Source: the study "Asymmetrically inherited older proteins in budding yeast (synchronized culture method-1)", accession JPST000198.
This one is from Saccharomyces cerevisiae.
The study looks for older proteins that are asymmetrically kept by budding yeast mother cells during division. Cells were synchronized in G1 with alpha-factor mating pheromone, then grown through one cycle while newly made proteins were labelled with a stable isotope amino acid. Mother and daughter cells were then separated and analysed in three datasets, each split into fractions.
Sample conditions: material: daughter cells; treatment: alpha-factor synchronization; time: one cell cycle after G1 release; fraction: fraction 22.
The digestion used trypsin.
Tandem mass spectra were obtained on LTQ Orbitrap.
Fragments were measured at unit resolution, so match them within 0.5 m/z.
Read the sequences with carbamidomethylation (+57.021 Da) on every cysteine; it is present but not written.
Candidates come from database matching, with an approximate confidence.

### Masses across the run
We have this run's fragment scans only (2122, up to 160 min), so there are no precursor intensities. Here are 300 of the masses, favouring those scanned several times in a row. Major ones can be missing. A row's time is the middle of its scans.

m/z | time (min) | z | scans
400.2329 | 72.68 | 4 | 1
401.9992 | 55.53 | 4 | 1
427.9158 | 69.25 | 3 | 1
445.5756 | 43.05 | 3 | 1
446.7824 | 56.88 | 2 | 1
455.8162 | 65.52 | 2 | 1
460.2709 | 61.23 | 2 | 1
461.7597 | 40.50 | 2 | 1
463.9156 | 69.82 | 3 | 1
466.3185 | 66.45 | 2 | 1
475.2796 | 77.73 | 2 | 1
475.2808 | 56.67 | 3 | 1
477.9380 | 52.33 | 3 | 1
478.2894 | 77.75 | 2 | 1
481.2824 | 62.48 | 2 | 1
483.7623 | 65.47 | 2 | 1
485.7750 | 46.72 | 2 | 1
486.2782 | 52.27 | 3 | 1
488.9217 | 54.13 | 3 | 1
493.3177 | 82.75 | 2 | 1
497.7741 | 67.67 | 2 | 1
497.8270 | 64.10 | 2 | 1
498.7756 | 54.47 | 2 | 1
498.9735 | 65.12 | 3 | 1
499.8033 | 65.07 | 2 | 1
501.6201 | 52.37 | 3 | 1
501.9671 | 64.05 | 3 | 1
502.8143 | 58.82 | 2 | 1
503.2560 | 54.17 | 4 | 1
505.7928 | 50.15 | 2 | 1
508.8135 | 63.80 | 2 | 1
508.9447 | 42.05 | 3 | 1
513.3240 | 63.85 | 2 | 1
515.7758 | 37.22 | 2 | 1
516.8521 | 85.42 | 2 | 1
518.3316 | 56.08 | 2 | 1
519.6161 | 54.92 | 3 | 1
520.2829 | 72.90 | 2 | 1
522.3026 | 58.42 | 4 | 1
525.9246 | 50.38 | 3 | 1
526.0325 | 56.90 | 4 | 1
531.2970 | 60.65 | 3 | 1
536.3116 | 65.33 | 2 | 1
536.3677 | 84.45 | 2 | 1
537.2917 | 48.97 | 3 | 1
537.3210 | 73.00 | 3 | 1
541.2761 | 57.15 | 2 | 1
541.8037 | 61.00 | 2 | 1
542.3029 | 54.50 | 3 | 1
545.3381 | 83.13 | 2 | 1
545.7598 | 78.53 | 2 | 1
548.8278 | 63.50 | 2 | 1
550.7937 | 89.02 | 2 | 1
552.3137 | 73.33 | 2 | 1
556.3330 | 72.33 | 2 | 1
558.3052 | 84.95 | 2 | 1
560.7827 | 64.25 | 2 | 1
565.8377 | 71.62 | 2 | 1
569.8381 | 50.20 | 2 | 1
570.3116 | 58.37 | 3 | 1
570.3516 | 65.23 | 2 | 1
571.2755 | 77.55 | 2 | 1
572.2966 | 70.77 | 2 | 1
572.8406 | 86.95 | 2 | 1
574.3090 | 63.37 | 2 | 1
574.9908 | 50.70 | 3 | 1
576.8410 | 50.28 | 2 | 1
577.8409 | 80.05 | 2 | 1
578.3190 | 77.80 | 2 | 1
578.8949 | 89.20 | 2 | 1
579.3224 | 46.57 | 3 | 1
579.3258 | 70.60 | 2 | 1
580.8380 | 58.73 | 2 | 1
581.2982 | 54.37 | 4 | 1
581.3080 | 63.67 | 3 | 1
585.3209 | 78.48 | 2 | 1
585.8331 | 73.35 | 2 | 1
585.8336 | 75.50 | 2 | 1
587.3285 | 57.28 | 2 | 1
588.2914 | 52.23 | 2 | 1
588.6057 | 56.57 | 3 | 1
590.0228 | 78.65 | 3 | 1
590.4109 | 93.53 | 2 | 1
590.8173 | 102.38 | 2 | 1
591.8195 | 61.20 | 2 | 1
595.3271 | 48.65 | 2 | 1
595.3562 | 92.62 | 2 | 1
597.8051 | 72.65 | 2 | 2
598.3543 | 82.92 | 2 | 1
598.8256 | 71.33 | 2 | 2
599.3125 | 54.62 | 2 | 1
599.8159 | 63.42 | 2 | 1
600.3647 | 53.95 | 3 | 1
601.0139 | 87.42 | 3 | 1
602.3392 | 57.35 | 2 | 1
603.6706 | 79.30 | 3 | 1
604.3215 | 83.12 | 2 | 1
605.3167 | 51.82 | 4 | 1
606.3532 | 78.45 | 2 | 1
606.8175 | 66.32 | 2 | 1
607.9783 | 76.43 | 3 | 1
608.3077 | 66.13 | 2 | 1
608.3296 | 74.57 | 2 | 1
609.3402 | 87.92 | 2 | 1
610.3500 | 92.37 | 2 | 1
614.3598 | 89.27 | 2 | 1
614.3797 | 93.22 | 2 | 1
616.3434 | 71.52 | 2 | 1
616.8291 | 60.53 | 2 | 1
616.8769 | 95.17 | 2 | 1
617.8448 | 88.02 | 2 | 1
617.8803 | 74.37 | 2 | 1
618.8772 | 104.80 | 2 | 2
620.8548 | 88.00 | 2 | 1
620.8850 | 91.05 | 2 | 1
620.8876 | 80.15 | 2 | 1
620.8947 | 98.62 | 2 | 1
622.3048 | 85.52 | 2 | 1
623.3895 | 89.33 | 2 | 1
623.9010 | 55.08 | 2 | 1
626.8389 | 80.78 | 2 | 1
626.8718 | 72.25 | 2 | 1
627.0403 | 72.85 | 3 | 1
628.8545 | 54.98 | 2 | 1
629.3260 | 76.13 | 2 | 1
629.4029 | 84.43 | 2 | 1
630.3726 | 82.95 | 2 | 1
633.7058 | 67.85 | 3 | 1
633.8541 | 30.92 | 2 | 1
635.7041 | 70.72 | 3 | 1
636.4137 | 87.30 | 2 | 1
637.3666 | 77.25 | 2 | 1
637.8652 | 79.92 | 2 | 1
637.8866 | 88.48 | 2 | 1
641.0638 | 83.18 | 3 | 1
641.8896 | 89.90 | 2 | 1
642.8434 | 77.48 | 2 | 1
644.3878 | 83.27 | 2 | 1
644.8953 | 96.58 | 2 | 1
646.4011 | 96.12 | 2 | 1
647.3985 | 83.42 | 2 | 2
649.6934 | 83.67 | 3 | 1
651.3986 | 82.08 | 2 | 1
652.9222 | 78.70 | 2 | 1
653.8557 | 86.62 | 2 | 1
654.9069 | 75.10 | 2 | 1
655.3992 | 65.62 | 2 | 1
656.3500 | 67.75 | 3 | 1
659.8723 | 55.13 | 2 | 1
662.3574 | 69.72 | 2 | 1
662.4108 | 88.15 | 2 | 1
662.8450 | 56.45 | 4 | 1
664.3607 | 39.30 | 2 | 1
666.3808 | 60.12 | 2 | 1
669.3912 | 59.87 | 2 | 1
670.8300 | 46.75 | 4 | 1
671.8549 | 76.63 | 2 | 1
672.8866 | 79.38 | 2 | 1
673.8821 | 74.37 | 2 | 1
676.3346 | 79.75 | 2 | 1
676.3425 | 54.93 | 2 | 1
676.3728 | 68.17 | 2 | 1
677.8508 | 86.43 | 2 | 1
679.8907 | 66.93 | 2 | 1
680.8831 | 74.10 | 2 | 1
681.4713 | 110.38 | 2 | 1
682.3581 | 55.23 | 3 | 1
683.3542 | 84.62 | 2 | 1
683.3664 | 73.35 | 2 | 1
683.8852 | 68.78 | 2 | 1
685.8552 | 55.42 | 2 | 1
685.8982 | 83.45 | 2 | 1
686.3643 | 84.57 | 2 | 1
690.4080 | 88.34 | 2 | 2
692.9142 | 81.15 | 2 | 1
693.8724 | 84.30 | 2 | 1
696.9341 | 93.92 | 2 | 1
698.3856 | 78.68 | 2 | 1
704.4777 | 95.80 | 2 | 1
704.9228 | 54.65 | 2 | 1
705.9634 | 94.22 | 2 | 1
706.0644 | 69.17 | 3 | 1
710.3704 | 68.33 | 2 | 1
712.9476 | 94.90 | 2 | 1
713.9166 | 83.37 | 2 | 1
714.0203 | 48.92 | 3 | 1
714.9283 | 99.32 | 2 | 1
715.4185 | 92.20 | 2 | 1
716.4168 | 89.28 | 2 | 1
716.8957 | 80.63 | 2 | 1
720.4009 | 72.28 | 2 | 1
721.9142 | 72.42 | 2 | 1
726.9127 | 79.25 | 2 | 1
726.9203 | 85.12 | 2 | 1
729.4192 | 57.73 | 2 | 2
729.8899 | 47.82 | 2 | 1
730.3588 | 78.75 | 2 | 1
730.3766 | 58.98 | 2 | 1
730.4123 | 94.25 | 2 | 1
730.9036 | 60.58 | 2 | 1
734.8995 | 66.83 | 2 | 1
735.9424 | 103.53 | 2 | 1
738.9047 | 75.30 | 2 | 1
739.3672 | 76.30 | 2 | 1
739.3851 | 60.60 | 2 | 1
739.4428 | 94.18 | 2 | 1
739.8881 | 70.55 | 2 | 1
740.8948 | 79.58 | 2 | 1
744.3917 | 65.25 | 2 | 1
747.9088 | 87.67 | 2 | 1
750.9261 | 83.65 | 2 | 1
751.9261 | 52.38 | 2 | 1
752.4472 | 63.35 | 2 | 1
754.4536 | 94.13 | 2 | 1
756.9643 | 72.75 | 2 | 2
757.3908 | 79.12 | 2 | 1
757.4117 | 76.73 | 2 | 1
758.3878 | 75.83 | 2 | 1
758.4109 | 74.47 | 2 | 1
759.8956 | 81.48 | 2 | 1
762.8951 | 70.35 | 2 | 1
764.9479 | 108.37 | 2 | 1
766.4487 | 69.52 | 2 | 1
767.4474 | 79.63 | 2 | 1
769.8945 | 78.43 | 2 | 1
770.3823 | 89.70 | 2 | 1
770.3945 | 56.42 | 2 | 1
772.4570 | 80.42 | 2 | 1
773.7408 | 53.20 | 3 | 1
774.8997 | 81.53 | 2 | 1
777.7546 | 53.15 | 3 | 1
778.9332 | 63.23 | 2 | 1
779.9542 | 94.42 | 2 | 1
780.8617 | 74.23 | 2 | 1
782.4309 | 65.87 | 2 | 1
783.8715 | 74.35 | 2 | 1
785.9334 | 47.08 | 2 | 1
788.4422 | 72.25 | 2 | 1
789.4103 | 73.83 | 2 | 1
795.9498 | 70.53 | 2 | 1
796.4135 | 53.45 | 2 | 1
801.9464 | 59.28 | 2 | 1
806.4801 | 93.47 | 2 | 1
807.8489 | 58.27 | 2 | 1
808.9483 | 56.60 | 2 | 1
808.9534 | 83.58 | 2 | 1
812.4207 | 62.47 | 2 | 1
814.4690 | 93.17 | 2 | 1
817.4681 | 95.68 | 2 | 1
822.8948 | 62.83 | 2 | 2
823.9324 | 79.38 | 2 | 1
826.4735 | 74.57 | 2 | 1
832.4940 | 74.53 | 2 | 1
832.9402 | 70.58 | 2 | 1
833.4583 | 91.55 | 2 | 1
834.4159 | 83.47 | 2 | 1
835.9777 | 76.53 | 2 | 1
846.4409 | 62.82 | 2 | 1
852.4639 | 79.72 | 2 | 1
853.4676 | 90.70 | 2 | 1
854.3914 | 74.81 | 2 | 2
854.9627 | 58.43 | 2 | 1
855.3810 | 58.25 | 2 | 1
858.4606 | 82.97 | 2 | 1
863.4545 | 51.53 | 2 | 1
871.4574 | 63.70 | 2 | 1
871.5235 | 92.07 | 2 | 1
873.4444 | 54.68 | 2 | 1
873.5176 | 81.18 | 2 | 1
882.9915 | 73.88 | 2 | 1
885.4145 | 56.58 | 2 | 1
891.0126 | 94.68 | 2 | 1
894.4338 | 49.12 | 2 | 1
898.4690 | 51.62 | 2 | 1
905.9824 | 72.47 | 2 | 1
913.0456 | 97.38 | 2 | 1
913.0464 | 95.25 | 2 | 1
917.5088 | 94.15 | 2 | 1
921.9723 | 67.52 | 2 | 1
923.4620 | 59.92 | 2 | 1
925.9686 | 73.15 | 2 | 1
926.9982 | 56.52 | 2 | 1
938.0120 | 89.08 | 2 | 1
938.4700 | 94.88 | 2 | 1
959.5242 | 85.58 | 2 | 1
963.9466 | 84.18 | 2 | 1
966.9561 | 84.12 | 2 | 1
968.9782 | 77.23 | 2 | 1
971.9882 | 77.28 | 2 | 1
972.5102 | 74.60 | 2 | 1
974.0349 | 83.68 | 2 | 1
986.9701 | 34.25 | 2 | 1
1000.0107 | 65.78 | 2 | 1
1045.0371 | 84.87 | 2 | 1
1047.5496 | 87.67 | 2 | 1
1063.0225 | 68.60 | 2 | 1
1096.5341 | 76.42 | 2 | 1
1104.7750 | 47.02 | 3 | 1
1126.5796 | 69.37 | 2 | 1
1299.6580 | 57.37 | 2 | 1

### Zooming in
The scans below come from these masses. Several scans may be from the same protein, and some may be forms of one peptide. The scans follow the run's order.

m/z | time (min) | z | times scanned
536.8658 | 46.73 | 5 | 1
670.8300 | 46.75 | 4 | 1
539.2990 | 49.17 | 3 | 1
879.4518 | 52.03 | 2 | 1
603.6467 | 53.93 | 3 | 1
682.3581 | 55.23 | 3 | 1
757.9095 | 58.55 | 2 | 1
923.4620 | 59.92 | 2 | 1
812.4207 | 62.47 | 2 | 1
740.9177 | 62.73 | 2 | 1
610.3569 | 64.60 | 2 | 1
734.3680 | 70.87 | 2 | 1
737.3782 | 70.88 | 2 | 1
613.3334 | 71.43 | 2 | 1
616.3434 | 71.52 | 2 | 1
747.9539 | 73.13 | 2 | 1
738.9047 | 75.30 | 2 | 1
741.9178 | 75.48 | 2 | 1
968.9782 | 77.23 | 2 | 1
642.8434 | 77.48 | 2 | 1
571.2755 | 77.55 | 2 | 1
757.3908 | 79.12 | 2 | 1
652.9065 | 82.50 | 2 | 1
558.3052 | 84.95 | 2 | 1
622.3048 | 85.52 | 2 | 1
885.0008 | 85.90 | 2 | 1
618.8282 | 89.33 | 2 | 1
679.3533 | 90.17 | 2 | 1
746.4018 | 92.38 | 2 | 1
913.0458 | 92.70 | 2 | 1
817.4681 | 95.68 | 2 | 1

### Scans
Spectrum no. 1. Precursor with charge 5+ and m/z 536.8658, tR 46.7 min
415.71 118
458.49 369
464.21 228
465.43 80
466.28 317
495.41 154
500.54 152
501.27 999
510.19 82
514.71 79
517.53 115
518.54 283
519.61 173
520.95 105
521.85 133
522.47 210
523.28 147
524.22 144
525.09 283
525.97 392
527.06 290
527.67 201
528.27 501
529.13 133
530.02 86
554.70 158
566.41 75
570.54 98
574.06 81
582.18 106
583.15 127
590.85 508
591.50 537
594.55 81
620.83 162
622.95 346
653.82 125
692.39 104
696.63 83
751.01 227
Leading candidate: HHQNMHYAPQQQPVYVQQPPPR - 0.90
What each peak is:
466.28 → y4
590.85 → y10²⁺
622.95 → b10²⁺
458.49 → b11³⁺
751.01 → b12²⁺
566.41 → b14³⁺

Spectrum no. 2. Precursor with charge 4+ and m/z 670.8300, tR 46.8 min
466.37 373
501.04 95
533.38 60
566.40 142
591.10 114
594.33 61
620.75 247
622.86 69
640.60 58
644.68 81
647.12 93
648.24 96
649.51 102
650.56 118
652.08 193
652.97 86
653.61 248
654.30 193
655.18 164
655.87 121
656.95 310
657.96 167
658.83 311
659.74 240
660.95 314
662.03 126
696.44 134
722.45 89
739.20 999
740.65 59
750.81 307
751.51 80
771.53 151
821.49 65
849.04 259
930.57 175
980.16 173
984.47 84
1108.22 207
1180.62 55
Same neutral mass as scan 1, in a different charge state and at about the same time. The peaks in common include scan 1's b10²⁺, b12²⁺, b14³⁺, y4 and y10²⁺.
Leading candidate: HHQNMHYAPQQQPVYVQQPPPR - 0.99
What each peak is:
466.37 → y4
594.33 → y5
722.45 → y6
821.49 → y7
984.47 → y8
1180.62 → y10
591.10 → y10²⁺
648.24 → b5
622.86 → b10²⁺
750.81 → b12²⁺
849.04 → b14²⁺
566.40 → b14³⁺
930.57 → b15²⁺
620.75 → b15³⁺
980.16 → b16²⁺
696.44 → b17³⁺
1108.22 → b18²⁺
739.20 → b18³⁺
771.53 → b19³⁺

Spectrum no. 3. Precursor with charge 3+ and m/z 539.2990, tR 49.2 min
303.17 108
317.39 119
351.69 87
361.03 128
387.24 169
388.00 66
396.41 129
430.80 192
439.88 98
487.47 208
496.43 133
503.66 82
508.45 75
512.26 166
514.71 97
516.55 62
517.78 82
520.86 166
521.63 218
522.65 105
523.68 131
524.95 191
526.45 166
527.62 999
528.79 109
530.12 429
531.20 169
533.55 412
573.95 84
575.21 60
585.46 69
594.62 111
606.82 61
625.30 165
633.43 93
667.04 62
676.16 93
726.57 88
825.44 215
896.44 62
Leading candidate: IRPEHSASILTYTK - 0.99
What each peak is:
512.26 → y4
625.30 → y5
825.44 → y7
896.44 → y8
633.43 → b5
317.39 → b5²⁺
396.41 → b7²⁺
387.24 → b7-H2O²⁺
430.80 → b8-H2O²⁺
487.47 → b9-H2O²⁺
726.57 → b13-H2O²⁺
439.88 → b8²⁺ or y8-H2O²⁺
496.43 → b9²⁺ or b4
533.55 → parent-H2O³⁺

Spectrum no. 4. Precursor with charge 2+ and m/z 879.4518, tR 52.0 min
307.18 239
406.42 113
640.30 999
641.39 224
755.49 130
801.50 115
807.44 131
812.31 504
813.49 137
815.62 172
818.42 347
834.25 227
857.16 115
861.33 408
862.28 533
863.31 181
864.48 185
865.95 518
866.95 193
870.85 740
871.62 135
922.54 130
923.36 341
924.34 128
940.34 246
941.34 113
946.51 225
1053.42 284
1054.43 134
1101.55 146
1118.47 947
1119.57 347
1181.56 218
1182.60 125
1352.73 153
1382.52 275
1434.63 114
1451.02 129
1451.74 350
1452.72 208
Leading candidate: no reliable match

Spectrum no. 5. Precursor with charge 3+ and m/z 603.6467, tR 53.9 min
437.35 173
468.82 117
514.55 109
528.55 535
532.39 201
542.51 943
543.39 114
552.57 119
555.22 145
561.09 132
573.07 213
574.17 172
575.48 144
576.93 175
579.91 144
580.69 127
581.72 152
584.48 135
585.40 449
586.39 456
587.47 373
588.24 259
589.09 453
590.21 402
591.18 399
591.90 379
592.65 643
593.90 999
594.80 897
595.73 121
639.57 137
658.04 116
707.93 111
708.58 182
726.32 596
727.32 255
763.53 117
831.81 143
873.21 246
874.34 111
Leading candidate: YSAHNYHPLPVVFHK - 0.90
What each peak is:
726.32 → y6
468.82 → y8²⁺
573.07 → b5
873.21 → b7
437.35 → b7²⁺
542.51 → b9²⁺
763.53 → b13²⁺
831.81 → b14²⁺
727.32 → y6+i
874.34 → b7+i

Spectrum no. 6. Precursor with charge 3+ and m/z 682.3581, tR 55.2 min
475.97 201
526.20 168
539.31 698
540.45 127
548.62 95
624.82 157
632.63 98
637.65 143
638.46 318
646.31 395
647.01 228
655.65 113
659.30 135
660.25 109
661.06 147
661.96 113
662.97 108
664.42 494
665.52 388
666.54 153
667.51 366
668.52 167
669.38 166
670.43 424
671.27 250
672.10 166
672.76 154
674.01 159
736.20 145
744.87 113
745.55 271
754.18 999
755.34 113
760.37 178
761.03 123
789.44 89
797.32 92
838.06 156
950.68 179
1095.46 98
Leading candidate: FHQIPSSPSNPVSQPAPVR - 0.90
What each peak is:
539.31 → y5
667.51 → y6
950.68 → y9
475.97 → y9²⁺
624.82 → y12²⁺
760.37 → y15²⁺
526.20 → b4
797.32 → b7
1095.46 → b10
548.62 → b10²⁺
646.31 → b12²⁺
838.06 → b16²⁺
744.87 → b14-H2O²⁺
754.18 → b14²⁺ or y7
540.45 → y5+i

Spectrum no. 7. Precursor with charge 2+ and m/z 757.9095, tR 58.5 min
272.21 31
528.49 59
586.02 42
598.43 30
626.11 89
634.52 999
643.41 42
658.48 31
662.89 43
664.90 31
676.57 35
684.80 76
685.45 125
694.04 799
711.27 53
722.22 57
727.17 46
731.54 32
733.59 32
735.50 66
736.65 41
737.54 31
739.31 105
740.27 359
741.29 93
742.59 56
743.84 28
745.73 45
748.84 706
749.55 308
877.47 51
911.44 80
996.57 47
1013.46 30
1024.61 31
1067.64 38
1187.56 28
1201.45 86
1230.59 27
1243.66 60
Leading candidate: RDGSLAWLRPDTK - 0.80 / none of these - 0.20
What each peak is:
1243.66 → y11
272.21 → b2
634.52 → b11²⁺
598.43 → y5-H2O
711.27 → y6-H2O
748.84 → parent-H2O²⁺

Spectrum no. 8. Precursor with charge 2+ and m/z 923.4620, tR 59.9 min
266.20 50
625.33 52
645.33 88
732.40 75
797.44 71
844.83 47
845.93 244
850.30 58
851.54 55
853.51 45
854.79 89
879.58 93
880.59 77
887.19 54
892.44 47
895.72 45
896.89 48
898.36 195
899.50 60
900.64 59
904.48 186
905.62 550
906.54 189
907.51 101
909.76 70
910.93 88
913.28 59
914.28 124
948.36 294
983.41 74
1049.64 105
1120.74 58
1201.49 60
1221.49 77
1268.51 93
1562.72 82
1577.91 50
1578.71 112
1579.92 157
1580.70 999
Leading candidate: HQPMMTATPLSPAMQAK[+6.0201] - 0.90
What each peak is:
948.36 → y9
1049.64 → y10
1120.74 → y11
1221.49 → y12
1580.70 → y15
854.79 → y16²⁺
266.20 → b2
625.33 → b5
797.44 → b7
898.36 → b8
1562.72 → y15-H2O
845.93 → y16-H2O²⁺
914.28 → parent-H2O²⁺
899.50 → b8+i

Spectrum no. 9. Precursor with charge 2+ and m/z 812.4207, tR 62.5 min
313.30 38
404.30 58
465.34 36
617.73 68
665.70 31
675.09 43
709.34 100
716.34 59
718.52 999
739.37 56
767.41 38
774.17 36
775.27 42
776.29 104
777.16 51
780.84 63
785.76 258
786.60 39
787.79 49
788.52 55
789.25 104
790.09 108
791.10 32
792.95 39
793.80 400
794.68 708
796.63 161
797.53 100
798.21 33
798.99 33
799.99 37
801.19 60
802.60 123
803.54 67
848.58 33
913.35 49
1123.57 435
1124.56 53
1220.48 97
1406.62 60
Leading candidate: STPSQPIHCIVWAK - 0.99
What each peak is:
404.30 → y3
776.29 → y6
913.35 → y7
1123.57 → y9
718.52 → y12²⁺
1220.48 → b11
1406.62 → b12
739.37 → b13²⁺
709.34 → y12-H2O²⁺
777.16 → y6+i
1124.56 → y9+i

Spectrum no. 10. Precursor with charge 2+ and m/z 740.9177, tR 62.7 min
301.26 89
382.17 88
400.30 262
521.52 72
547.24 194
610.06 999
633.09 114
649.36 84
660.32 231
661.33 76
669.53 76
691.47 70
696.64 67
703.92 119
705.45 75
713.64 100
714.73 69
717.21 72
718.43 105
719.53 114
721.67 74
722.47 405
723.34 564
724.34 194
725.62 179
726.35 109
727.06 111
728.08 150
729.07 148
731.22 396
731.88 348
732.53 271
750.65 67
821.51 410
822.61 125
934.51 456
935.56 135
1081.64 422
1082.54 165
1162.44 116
Leading candidate: VYHFIATQTLGPK[+6.0201] - 0.99
What each peak is:
521.52 → y5
649.36 → y6
821.51 → y8
934.51 → y9
1081.64 → y10
610.06 → y11²⁺
691.47 → y12²⁺
400.30 → b3
547.24 → b4
660.32 → b5
382.17 → b3-H2O
731.88 → parent-H2O²⁺
661.33 → b5+i
822.61 → y8+i
935.56 → y9+i
1082.54 → y10+i

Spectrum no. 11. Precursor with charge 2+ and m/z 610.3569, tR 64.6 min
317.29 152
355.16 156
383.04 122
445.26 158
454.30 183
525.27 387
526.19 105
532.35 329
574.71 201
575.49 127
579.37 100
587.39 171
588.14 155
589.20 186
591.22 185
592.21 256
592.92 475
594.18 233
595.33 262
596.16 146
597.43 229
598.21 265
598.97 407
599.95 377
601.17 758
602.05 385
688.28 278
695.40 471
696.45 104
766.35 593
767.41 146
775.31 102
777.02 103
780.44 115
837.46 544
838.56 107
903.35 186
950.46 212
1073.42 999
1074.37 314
Leading candidate: VAVIAAYSQGIK - 0.99
What each peak is:
317.29 → y3
445.26 → y4
532.35 → y5
695.40 → y6
766.35 → y7
837.46 → y8
950.46 → y9
383.04 → b4
454.30 → b5
688.28 → b7
775.31 → b8
903.35 → b9
1073.42 → b11
355.16 → a4
525.27 → b6 or y10²⁺
601.17 → parent-H2O²⁺
696.45 → y6+i
767.41 → y7+i
838.56 → y8+i
1074.37 → b11+i

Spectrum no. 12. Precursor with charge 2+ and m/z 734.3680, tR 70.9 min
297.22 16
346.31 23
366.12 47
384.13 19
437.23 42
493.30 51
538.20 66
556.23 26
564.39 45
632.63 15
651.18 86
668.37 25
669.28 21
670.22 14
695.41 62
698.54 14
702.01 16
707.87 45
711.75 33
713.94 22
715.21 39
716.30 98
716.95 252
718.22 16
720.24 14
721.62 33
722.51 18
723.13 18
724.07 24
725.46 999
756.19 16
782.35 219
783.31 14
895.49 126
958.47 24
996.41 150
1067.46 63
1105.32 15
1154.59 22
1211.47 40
Leading candidate: QGAGSATLSMAFAGAK - 0.99
What each peak is:
346.31 → y4
493.30 → y5
564.39 → y6
695.41 → y7
782.35 → y8
895.49 → y9
996.41 → y10
1067.46 → y11
1154.59 → y12
1211.47 → y13
384.13 → b5-NH3
556.23 → b7-NH3
668.37 → b8-H2O
958.47 → b11-NH3
725.46 → parent-H2O²⁺
783.31 → y8+i

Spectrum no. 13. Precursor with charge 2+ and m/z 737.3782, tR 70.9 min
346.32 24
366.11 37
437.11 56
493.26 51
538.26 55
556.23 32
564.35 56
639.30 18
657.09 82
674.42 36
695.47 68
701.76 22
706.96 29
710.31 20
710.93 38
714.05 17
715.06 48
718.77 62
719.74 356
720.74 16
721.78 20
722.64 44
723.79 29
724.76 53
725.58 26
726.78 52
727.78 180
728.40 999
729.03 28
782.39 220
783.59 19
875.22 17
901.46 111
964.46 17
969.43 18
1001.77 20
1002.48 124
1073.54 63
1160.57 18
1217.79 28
Compared with scan 12, this peptide measures about 6.02 Da heavier. Shifted by that mass: scan 12's y9 to 901.46, y10 to 1002.48, y11 to 1073.54, y13 to 1217.79.
Leading candidate: QGAGSATLSMAFAGAK[+6.0201] - 0.80 / none of these - 0.20
What each peak is:
901.46 → y9
1002.48 → y10
1073.54 → y11
1217.79 → y13
556.23 → b7-NH3
728.40 → parent-H2O²⁺

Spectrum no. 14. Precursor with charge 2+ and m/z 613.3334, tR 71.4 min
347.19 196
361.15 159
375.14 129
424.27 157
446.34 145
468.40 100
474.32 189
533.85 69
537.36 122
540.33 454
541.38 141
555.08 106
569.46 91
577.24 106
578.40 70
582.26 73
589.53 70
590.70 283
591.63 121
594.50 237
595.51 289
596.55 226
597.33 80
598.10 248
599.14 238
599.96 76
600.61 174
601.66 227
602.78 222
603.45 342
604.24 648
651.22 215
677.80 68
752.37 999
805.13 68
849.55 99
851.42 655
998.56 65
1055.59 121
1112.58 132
Leading candidate: IGGFVTNLNYK - 0.99
What each peak is:
424.27 → y3
537.36 → y4
651.22 → y5
752.37 → y6
851.42 → y7
998.56 → y8
1055.59 → y9
1112.58 → y10
375.14 → b4
474.32 → b5
347.19 → a4
604.24 → parent-H2O²⁺

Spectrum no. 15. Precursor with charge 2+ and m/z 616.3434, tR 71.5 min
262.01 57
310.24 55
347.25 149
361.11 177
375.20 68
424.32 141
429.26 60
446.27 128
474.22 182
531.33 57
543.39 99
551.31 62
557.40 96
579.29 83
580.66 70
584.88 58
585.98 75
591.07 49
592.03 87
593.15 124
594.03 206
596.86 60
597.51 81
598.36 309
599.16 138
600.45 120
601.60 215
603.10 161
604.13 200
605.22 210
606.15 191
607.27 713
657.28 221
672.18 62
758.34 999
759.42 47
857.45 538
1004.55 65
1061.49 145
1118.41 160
Against scan 14, this peptide measures about 6.02 Da heavier. The peaks in common include that scan's b4 and b5. Shifted by that mass: scan 14's y4 to 543.39, y5 to 657.28, y6 to 758.34, y7 to 857.45, y8 to 1004.55.
Leading candidate: IGGFVTNLNYK[+6.0201] - 0.99
What each peak is:
543.39 → y4
657.28 → y5
758.34 → y6
857.45 → y7
429.26 → y7²⁺
1004.55 → y8
1061.49 → y9
531.33 → y9²⁺
1118.41 → y10
375.20 → b4
474.22 → b5
672.18 → b7-NH3
446.27 → a5
607.27 → parent-H2O²⁺
759.42 → y6+i

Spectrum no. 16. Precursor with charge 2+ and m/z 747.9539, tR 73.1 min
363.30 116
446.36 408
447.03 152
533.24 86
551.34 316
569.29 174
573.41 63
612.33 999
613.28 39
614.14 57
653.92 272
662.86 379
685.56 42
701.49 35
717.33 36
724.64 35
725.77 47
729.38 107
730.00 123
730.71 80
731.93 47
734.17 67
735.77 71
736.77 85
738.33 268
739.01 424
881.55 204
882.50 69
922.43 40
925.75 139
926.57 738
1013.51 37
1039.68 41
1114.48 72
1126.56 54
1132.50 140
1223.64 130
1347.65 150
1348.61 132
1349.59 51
Leading candidate: VATPSIPQQPIPLK[+6.0201] - 0.99
What each peak is:
363.30 → y3
573.41 → y5
701.49 → y6
926.57 → y8
1039.68 → y9
1126.56 → y10
1223.64 → y11
612.33 → y11²⁺
662.86 → y12²⁺
569.29 → b6
922.43 → b9
1132.50 → b11
653.92 → y12-H2O²⁺
551.34 → b6-H2O
1114.48 → b11-H2O
739.01 → parent-H2O²⁺

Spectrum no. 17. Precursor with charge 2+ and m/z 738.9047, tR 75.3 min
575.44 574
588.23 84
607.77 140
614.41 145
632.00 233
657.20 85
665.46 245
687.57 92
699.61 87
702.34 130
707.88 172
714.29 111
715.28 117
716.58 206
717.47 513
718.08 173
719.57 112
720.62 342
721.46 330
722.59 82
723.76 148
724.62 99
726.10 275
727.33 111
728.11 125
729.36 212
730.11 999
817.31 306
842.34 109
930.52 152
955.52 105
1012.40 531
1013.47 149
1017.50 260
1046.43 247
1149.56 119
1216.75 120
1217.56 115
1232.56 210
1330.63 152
Leading candidate: FPSQSITQTLINK - 0.99
What each peak is:
588.23 → y5
817.31 → y7
930.52 → y8
1017.50 → y9
1232.56 → y11
665.46 → y12²⁺
1330.63 → b12
730.11 → parent-H2O²⁺

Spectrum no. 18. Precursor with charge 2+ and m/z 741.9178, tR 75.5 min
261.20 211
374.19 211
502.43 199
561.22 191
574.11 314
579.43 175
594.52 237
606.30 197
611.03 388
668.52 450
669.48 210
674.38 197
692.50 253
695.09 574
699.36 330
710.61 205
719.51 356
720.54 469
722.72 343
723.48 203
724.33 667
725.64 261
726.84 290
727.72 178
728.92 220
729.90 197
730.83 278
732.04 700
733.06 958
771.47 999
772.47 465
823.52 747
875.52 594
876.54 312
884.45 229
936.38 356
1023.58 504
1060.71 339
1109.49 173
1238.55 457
Compared with scan 17, the neutral mass is about 6.03 Da heavier. Shifted by that mass: scan 17's y5 to 594.52, y7 to 823.52, y8 to 936.38, y9 to 1023.58, y11 to 1238.55.
Leading candidate: FPSQSITQTLINK[+6.0201] - 0.99
What each peak is:
594.52 → y5
722.72 → y6
823.52 → y7
936.38 → y8
1023.58 → y9
1238.55 → y11
668.52 → y12²⁺
733.06 → parent-H2O²⁺

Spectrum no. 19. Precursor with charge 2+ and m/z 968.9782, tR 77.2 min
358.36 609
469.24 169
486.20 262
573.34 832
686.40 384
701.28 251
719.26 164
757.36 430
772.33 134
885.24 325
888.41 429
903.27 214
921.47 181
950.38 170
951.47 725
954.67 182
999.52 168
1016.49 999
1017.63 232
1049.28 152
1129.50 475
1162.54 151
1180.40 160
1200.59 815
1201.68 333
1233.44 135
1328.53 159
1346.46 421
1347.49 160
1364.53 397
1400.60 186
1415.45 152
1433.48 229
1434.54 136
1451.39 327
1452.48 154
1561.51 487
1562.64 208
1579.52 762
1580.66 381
Leading candidate: TTSSCSIAIQMALSQPNK - 0.99
What each peak is:
358.36 → y3
486.20 → y4
573.34 → y5
686.40 → y6
757.36 → y7
888.41 → y8
1016.49 → y9
1129.50 → y10
1200.59 → y11
1400.60 → y13
701.28 → y13²⁺
921.47 → b9
1049.28 → b10
1180.40 → b11
1364.53 → b13
1451.39 → b14
1579.52 → b15
469.24 → y4-NH3
999.52 → y9-NH3
719.26 → b7-H2O
903.27 → b9-H2O
1162.54 → b11-H2O
1233.44 → b12-H2O
1433.48 → b14-H2O
1017.63 → y9+i
1201.68 → y11+i
1434.54 → b14-H2O+i
1452.48 → b14+i
1580.66 → b15+i

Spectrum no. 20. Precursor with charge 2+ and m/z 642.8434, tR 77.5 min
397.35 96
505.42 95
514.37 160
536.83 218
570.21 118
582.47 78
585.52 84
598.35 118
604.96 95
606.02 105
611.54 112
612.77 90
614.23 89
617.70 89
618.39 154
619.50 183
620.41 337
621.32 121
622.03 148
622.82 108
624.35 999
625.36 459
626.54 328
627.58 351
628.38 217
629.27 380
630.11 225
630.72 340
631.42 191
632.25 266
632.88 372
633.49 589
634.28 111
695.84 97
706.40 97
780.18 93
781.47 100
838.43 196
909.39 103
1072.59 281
Leading candidate: VIYAGYLQMAR - 0.99
What each peak is:
505.42 → y4
618.39 → y5
781.47 → y6
838.43 → y7
909.39 → y8
1072.59 → y9
536.83 → y9²⁺
633.49 → parent-H2O²⁺

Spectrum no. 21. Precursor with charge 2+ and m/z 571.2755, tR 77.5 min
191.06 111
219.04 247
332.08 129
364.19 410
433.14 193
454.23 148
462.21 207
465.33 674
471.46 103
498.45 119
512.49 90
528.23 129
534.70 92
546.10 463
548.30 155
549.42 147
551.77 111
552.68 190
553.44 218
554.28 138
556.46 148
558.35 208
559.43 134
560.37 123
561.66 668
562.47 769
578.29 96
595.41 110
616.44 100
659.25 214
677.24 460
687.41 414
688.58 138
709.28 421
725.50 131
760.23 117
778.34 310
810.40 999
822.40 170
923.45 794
Leading candidate: SMITMITCGK - 0.99
What each peak is:
364.19 → y3
465.33 → y4
578.29 → y5
709.28 → y6
810.40 → y7
923.45 → y8
462.21 → y8²⁺
219.04 → b2
332.08 → b3
433.14 → b4
677.24 → b6
778.34 → b7
659.25 → b6-H2O
191.06 → a2
562.47 → parent-H2O²⁺

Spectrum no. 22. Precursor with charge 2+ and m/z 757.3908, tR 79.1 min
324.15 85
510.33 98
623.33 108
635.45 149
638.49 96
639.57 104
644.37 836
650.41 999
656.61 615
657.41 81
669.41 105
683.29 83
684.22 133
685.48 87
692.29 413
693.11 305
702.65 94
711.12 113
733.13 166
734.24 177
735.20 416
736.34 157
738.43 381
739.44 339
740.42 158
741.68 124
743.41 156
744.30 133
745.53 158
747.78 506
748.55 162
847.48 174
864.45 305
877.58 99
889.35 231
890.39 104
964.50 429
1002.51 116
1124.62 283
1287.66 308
Leading candidate: LIYCSNLPFSTAK - 0.90
What each peak is:
650.41 → y6
877.58 → y8
964.50 → y9
1124.62 → y10
1287.66 → y11
644.37 → y11²⁺
864.45 → b7
745.53 → y7-H2O
635.45 → y11-H2O²⁺
847.48 → b7-NH3

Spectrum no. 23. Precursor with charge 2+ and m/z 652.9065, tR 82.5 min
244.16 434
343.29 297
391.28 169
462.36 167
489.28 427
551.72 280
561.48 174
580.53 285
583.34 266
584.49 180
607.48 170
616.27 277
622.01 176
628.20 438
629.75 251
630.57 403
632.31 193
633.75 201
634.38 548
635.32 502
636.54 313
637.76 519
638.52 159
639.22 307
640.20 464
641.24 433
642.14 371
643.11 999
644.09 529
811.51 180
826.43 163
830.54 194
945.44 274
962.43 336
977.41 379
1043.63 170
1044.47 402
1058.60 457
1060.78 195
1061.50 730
Leading candidate: VFNNGIVVLVPK[+6.0201] - 0.45 / none of these - 0.55
What each peak is:
462.36 → y4
561.48 → y5
830.54 → y8
1058.60 → y10
343.29 → b3-H2O
826.43 → b8-NH3

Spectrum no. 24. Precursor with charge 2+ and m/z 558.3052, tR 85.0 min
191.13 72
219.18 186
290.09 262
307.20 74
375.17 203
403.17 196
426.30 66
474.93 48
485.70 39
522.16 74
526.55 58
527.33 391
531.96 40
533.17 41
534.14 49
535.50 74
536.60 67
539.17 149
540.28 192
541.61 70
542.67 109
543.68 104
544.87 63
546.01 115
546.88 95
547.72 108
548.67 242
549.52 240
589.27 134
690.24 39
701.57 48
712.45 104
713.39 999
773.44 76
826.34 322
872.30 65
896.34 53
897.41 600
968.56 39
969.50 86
Leading candidate: FAAIWTLCK[+6.0201] - 0.99
What each peak is:
426.30 → y3
527.33 → y4
713.39 → y5
826.34 → y6
897.41 → y7
968.56 → y8
219.18 → b2
290.09 → b3
403.17 → b4
589.27 → b5
690.24 → b6
191.13 → a2
375.17 → a4

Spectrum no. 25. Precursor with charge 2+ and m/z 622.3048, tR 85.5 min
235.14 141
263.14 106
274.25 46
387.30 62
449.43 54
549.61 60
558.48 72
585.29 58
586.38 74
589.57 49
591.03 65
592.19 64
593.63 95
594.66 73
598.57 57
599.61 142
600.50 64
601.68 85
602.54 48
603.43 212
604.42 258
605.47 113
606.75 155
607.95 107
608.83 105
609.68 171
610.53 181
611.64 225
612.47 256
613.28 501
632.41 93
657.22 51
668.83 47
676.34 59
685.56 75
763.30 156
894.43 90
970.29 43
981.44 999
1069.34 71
Leading candidate: YVSMMNMIVR - 0.99
What each peak is:
274.25 → y2
387.30 → y3
632.41 → y5
763.30 → y6
894.43 → y7
981.44 → y8
263.14 → b2
612.47 → b5
970.29 → b8
1069.34 → b9
235.14 → a2
613.28 → parent-H2O²⁺

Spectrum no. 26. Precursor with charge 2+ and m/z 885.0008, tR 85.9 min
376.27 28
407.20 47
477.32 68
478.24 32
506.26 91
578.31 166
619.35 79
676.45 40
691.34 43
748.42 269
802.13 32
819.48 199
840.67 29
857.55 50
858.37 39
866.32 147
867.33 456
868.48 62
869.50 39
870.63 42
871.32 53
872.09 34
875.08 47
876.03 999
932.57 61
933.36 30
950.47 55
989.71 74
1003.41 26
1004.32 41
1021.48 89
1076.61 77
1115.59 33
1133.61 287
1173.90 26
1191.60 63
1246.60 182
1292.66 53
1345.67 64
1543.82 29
Leading candidate: QPVVVIGSGLAGLTTSNR - 0.99
What each peak is:
376.27 → y3
477.32 → y4
578.31 → y5
691.34 → y6
748.42 → y7
819.48 → y8
989.71 → y10
1076.61 → y11
1133.61 → y12
1246.60 → y13
1345.67 → y14
1543.82 → y16
950.47 → b10
1021.48 → b11
1191.60 → b13
1292.66 → b14
1115.59 → y12-H2O
407.20 → b4-NH3
506.26 → b5-NH3
619.35 → b6-NH3
676.45 → b7-NH3
1173.90 → b13-H2O
876.03 → parent-H2O²⁺

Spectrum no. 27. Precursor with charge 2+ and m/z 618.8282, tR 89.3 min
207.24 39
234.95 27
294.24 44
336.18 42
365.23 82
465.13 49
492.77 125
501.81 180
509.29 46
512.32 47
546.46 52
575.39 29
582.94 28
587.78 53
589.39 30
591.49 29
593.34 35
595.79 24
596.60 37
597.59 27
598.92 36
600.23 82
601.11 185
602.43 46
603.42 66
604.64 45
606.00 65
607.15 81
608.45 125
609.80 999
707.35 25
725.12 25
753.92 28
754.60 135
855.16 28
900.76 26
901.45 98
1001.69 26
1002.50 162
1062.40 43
Leading candidate: SFTFQNFALR[+6.0201] - 0.99
What each peak is:
294.24 → y2
365.23 → y3
512.32 → y4
754.60 → y6
901.45 → y7
1002.50 → y8
501.81 → y8²⁺
575.39 → y9²⁺
234.95 → b2
336.18 → b3
492.77 → y8-H2O²⁺
465.13 → b4-H2O
593.34 → b5-H2O
707.35 → b6-H2O
207.24 → a2
609.80 → parent-H2O²⁺

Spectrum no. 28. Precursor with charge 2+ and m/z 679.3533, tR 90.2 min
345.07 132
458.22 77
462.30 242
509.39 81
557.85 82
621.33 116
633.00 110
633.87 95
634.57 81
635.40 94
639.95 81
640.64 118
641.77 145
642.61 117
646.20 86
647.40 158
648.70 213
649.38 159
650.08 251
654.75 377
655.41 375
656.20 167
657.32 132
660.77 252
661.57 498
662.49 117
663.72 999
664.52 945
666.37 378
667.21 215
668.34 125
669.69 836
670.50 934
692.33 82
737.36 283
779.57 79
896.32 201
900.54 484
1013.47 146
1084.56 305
Leading candidate: ICAIYAGFPAFK - 0.99
What each peak is:
462.30 → y4
666.37 → y6
737.36 → y7
900.54 → y8
1013.47 → y9
1084.56 → y10
345.07 → b3
458.22 → b4
621.33 → b5
692.33 → b6
896.32 → b8
649.38 → y6-NH3
670.50 → parent-H2O²⁺
667.21 → y6+i

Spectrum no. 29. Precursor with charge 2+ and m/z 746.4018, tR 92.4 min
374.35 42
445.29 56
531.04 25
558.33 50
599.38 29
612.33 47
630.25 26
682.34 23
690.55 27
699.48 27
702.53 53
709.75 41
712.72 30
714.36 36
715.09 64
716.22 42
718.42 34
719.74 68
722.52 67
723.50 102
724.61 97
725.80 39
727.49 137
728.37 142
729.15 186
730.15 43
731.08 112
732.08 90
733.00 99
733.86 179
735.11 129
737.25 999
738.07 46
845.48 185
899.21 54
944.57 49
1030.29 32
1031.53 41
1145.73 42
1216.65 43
Leading candidate: QFANSVTWLANIK - 0.99
What each peak is:
374.35 → y3
445.29 → y4
558.33 → y5
845.48 → y7
944.57 → y8
1031.53 → y9
1145.73 → y10
1216.65 → y11
682.34 → y12²⁺
727.49 → y6-NH3
630.25 → b6-NH3
737.25 → parent-H2O²⁺

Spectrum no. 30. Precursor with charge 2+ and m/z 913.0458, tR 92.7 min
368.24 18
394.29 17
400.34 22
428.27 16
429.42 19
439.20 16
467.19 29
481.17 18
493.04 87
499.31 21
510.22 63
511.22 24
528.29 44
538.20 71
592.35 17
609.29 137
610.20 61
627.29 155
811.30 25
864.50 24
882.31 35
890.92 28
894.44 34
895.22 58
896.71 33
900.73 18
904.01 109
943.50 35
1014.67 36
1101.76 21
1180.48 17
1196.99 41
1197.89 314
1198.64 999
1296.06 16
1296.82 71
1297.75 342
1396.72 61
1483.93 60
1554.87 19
Leading candidate: not identified

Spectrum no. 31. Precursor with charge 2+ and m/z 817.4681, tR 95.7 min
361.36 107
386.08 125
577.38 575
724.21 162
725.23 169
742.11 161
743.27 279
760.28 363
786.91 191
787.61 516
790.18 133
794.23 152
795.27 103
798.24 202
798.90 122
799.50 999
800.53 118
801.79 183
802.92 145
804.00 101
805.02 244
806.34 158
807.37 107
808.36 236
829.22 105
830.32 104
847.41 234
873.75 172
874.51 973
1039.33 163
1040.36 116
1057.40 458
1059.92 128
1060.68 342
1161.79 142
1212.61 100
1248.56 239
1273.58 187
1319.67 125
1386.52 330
Leading candidate: SNIASTWSPIPLITK[+6.0201] - 0.99
What each peak is:
577.38 → y5
787.61 → y7
874.51 → y8
1060.68 → y9
1161.79 → y10
1248.56 → y11
1319.67 → y12
386.08 → b4
760.28 → b7
847.41 → b8
1057.40 → b10
743.27 → b7-NH3
829.22 → b8-H2O
808.36 → parent-H2O²⁺

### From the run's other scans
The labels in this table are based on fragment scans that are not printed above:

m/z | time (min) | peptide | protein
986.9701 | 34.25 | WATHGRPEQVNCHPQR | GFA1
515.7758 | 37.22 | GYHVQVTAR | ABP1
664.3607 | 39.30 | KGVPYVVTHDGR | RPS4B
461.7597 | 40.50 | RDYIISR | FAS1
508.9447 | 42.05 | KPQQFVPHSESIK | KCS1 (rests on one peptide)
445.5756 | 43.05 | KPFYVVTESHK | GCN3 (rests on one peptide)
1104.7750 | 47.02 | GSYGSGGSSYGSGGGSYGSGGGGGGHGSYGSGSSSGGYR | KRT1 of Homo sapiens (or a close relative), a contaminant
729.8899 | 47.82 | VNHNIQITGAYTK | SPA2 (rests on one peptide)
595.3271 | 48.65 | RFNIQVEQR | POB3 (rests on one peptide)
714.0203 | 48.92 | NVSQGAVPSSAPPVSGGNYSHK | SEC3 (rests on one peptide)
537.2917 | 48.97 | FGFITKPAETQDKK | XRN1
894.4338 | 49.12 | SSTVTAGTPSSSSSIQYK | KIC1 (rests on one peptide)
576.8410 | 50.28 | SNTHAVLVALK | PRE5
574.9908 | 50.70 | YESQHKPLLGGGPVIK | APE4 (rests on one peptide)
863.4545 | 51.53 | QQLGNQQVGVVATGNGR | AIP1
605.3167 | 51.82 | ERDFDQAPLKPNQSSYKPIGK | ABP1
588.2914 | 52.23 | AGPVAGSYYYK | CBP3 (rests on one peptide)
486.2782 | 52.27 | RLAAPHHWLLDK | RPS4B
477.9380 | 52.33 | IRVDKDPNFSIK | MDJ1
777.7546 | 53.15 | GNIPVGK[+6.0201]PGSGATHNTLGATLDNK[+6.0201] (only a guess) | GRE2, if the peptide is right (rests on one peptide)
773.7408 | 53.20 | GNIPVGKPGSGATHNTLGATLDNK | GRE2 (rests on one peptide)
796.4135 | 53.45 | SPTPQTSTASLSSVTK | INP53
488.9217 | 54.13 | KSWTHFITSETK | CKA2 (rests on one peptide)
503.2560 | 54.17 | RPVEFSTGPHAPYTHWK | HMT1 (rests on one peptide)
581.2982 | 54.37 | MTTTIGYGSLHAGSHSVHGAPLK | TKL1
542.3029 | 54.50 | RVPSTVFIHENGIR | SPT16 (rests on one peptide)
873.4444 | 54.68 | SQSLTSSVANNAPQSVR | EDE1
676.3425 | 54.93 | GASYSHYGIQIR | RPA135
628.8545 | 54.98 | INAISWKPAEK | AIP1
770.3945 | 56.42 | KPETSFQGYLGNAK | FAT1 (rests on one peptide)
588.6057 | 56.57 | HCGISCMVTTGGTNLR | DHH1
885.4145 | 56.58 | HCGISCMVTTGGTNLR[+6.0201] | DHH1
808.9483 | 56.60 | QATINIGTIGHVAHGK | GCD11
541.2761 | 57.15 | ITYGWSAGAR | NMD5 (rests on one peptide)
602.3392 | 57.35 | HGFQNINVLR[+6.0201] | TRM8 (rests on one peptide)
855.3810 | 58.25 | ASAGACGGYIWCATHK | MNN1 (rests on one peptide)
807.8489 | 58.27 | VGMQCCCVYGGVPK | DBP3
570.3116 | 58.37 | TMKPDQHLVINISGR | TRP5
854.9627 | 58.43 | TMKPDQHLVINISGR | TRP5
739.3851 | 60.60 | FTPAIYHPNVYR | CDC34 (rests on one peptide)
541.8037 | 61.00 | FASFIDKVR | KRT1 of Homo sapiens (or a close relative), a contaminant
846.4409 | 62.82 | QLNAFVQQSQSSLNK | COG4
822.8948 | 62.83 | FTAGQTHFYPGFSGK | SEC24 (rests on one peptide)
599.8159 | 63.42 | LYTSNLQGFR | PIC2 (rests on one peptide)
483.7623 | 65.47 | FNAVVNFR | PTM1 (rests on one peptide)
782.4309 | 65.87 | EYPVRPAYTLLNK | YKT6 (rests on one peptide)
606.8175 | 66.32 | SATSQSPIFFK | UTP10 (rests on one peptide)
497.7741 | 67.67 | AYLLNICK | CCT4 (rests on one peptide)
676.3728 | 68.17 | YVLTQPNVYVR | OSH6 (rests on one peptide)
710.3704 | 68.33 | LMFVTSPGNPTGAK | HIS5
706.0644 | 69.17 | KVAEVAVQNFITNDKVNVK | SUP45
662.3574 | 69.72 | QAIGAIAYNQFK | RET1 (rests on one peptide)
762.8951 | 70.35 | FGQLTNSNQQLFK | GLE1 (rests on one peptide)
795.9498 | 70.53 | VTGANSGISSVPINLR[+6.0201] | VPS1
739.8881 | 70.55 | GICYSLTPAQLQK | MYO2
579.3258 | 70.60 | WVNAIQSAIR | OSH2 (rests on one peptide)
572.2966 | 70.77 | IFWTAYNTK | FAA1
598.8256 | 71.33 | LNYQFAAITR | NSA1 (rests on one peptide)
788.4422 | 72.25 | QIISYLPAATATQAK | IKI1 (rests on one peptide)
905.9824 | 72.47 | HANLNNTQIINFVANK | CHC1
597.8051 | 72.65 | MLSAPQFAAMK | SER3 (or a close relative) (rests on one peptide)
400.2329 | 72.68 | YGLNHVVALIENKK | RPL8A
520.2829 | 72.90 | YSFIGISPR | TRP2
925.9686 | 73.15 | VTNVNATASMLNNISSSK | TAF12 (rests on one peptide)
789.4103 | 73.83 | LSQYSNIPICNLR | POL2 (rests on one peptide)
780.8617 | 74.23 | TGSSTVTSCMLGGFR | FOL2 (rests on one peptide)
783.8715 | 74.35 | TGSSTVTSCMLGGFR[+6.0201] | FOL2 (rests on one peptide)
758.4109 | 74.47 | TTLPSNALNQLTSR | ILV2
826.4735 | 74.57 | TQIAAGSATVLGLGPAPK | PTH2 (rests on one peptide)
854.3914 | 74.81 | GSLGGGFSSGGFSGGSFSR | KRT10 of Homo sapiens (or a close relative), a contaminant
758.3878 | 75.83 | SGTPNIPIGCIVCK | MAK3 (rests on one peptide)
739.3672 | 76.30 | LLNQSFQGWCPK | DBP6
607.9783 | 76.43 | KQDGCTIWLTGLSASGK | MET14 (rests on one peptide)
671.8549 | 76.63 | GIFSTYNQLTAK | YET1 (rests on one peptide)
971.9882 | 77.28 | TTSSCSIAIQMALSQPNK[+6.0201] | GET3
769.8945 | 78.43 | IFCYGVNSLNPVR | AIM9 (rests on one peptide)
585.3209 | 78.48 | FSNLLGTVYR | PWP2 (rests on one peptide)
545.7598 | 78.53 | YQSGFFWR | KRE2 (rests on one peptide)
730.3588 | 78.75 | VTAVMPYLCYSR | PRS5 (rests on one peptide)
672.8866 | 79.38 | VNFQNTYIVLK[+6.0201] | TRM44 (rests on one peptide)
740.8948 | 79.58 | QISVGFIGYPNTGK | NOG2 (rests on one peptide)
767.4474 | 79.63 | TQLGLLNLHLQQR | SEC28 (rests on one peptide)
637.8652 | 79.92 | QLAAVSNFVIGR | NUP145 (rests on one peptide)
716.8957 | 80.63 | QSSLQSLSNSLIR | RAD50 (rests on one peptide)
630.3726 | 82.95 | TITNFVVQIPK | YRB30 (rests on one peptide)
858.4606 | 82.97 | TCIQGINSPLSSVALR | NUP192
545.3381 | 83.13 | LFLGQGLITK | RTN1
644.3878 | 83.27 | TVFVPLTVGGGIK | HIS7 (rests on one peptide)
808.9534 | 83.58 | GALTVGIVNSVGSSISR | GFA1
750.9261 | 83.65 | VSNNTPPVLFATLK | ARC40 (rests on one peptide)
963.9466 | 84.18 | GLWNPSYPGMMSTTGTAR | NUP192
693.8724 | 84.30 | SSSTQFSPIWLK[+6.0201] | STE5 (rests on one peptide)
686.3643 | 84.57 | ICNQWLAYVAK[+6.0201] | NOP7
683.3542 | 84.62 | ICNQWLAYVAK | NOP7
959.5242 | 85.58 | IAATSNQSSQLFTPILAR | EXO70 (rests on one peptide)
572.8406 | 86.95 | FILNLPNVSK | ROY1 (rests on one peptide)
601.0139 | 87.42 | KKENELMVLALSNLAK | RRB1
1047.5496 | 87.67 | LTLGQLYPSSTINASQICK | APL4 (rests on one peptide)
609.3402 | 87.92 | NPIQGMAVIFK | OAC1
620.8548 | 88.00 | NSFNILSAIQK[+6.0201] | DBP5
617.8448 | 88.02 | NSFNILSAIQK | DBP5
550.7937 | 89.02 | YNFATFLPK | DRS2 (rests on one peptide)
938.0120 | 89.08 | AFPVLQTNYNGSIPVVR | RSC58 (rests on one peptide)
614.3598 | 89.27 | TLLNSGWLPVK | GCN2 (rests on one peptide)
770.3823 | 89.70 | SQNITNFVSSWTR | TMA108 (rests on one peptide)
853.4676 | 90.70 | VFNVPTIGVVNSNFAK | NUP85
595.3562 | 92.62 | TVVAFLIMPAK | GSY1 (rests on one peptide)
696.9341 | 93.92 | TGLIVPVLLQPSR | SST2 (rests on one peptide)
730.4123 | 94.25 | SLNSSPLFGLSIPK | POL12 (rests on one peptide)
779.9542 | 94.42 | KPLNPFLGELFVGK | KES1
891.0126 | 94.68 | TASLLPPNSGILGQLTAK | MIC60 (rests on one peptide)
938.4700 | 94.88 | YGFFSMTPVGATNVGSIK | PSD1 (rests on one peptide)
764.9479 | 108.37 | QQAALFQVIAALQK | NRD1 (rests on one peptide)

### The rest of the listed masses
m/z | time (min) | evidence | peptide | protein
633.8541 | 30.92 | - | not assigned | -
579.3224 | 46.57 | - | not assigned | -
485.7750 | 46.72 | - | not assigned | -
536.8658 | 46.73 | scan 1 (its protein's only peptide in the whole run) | HHQNMHYAPQQQPVYVQQPPPR | CPP3 (rests on one peptide)
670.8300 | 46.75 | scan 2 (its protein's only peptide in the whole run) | HHQNMHYAPQQQPVYVQQPPPR | CPP3 (rests on one peptide)
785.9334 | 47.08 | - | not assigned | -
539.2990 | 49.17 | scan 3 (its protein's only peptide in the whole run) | IRPEHSASILTYTK | VID27 (rests on one peptide)
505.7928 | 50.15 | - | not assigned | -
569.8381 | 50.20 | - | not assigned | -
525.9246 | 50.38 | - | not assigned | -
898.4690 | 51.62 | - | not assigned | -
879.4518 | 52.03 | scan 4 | not assigned | -
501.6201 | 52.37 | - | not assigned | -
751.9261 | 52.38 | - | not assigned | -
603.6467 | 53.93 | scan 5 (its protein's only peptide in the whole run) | YSAHNYHPLPVVFHK | CAR2 (rests on one peptide)
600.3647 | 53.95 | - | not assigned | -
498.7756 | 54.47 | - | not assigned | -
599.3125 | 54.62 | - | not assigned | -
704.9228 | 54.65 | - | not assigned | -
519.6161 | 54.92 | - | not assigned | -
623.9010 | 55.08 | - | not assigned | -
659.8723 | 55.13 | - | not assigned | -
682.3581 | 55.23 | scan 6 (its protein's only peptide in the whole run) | FHQIPSSPSNPVSQPAPVR | SUM1 (rests on one peptide)
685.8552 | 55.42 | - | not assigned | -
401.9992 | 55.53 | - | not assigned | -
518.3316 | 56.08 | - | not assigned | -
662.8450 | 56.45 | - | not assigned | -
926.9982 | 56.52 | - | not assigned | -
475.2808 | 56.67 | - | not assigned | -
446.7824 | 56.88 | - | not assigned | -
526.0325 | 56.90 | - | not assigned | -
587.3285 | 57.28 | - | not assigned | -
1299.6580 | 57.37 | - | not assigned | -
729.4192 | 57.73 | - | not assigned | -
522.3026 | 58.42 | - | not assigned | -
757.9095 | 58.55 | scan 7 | RDGSLAWLRPDTK (uncertain) | SAM1, if the peptide is right
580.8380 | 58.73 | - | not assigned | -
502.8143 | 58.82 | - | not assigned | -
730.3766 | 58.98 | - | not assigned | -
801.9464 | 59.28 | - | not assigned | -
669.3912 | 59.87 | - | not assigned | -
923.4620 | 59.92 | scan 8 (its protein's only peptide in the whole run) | HQPMMTATPLSPAMQAK[+6.0201] | SCH9 (rests on one peptide)
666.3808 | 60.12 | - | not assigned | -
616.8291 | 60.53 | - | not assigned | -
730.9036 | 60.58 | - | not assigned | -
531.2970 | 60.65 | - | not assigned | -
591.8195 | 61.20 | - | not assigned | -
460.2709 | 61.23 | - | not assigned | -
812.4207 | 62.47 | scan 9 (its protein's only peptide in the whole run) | STPSQPIHCIVWAK | UBA2 (rests on one peptide)
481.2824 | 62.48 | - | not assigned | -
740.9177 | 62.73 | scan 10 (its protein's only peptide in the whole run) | VYHFIATQTLGPK[+6.0201] | GCD6 (rests on one peptide)
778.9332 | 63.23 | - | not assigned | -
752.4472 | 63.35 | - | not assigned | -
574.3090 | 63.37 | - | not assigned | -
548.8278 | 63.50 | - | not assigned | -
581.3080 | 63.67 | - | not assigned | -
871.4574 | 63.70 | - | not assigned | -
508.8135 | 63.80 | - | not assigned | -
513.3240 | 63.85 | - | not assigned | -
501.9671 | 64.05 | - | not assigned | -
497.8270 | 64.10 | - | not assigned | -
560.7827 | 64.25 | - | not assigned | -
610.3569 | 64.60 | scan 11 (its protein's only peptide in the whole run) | VAVIAAYSQGIK | TFB4 (rests on one peptide)
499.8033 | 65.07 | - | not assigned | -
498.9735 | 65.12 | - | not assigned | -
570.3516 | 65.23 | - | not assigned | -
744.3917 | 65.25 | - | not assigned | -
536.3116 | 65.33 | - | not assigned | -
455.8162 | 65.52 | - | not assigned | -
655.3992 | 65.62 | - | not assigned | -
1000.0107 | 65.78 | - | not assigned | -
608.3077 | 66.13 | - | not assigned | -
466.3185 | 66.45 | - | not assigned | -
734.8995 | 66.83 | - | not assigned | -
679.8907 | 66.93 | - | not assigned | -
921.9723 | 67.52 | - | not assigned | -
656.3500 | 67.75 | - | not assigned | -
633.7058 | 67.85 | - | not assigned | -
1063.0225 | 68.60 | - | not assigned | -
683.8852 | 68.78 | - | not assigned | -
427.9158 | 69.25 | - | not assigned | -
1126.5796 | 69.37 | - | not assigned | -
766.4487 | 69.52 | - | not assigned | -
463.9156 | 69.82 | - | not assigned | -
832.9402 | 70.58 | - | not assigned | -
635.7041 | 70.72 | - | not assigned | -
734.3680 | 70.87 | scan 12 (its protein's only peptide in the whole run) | QGAGSATLSMAFAGAK | MDH3 (rests on one peptide)
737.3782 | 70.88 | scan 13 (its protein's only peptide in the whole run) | QGAGSATLSMAFAGAK[+6.0201] (uncertain) | MDH3, if the peptide is right (rests on one peptide)
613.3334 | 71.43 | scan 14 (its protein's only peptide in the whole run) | IGGFVTNLNYK | YKL100C (rests on one peptide)
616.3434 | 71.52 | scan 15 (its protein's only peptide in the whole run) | IGGFVTNLNYK[+6.0201] | YKL100C (rests on one peptide)
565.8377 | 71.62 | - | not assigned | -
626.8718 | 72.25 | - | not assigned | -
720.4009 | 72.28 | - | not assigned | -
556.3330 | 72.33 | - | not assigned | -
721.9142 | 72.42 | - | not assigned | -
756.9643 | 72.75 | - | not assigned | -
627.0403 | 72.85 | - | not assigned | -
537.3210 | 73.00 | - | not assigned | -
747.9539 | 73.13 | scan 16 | VATPSIPQQPIPLK[+6.0201] | EDE1
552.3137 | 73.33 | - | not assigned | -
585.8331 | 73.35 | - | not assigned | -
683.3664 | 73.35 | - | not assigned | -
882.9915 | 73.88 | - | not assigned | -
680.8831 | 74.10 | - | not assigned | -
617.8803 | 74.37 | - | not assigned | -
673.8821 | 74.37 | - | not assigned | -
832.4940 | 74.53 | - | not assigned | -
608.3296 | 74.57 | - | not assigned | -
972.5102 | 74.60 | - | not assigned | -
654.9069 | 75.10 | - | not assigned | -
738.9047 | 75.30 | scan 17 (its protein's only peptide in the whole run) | FPSQSITQTLINK | RSC3 (rests on one peptide)
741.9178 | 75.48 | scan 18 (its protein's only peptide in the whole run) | FPSQSITQTLINK[+6.0201] | RSC3 (rests on one peptide)
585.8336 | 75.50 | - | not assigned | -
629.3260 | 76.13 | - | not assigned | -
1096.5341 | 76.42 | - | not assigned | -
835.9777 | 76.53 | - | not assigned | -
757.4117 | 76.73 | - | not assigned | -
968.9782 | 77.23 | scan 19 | TTSSCSIAIQMALSQPNK | GET3
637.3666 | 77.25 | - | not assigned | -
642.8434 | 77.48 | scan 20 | VIYAGYLQMAR | YOL057W
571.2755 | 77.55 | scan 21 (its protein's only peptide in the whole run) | SMITMITCGK | DRE2 (rests on one peptide)
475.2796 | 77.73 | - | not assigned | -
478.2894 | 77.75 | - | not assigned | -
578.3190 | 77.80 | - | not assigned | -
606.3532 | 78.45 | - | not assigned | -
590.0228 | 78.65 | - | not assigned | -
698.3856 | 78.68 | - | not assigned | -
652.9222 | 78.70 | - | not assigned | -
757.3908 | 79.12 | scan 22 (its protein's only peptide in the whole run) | LIYCSNLPFSTAK | HRB1 (rests on one peptide)
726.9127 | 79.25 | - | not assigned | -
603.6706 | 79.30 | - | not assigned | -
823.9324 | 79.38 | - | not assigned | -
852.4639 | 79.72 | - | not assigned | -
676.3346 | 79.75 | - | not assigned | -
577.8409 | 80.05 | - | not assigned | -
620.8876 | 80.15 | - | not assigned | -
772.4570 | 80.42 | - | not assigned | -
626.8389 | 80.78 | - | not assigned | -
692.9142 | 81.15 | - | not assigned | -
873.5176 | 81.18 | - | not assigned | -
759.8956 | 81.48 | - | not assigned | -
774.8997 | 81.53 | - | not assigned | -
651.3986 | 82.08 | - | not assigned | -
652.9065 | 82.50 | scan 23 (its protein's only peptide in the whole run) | VFNNGIVVLVPK[+6.0201] (only a guess) | DIS3, if the peptide is right (rests on one peptide)
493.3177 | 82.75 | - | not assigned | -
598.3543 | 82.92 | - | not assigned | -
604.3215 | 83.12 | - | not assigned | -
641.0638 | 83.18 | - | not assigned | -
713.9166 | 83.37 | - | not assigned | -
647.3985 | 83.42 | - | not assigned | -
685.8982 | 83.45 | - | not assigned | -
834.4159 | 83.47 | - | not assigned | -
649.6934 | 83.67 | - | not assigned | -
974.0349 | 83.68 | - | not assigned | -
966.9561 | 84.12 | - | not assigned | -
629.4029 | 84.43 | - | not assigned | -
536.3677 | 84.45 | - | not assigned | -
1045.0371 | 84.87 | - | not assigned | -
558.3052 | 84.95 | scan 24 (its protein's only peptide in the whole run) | FAAIWTLCK[+6.0201] | RPO21 (rests on one peptide)
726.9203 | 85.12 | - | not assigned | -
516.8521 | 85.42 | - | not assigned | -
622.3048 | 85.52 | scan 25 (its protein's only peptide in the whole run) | YVSMMNMIVR | MCM6 (rests on one peptide)
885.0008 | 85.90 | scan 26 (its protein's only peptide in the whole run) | QPVVVIGSGLAGLTTSNR | OSM1 (rests on one peptide)
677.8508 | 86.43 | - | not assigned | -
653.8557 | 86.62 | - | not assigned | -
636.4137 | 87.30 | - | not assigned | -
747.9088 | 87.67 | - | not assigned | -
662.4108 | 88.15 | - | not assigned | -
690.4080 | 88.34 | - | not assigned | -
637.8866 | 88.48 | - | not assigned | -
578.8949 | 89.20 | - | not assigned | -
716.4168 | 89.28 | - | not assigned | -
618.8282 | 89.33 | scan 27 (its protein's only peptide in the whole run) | SFTFQNFALR[+6.0201] | EMW1 (rests on one peptide)
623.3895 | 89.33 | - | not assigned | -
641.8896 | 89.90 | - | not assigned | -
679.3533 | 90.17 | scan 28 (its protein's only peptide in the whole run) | ICAIYAGFPAFK | YGL185C (rests on one peptide)
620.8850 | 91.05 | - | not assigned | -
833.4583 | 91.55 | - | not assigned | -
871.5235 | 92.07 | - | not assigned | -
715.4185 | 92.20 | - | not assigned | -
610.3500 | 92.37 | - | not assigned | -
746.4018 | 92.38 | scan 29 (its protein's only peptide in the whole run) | QFANSVTWLANIK | DOA1 (rests on one peptide)
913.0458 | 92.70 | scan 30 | not assigned | -
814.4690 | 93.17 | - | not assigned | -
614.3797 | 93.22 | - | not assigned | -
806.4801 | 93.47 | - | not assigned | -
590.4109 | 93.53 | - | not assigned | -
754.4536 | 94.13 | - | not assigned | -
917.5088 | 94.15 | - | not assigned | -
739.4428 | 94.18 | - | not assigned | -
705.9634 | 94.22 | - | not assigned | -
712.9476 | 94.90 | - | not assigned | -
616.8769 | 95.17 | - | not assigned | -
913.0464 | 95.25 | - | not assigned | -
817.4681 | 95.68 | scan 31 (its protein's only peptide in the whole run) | SNIASTWSPIPLITK[+6.0201] | CDC25 (rests on one peptide)
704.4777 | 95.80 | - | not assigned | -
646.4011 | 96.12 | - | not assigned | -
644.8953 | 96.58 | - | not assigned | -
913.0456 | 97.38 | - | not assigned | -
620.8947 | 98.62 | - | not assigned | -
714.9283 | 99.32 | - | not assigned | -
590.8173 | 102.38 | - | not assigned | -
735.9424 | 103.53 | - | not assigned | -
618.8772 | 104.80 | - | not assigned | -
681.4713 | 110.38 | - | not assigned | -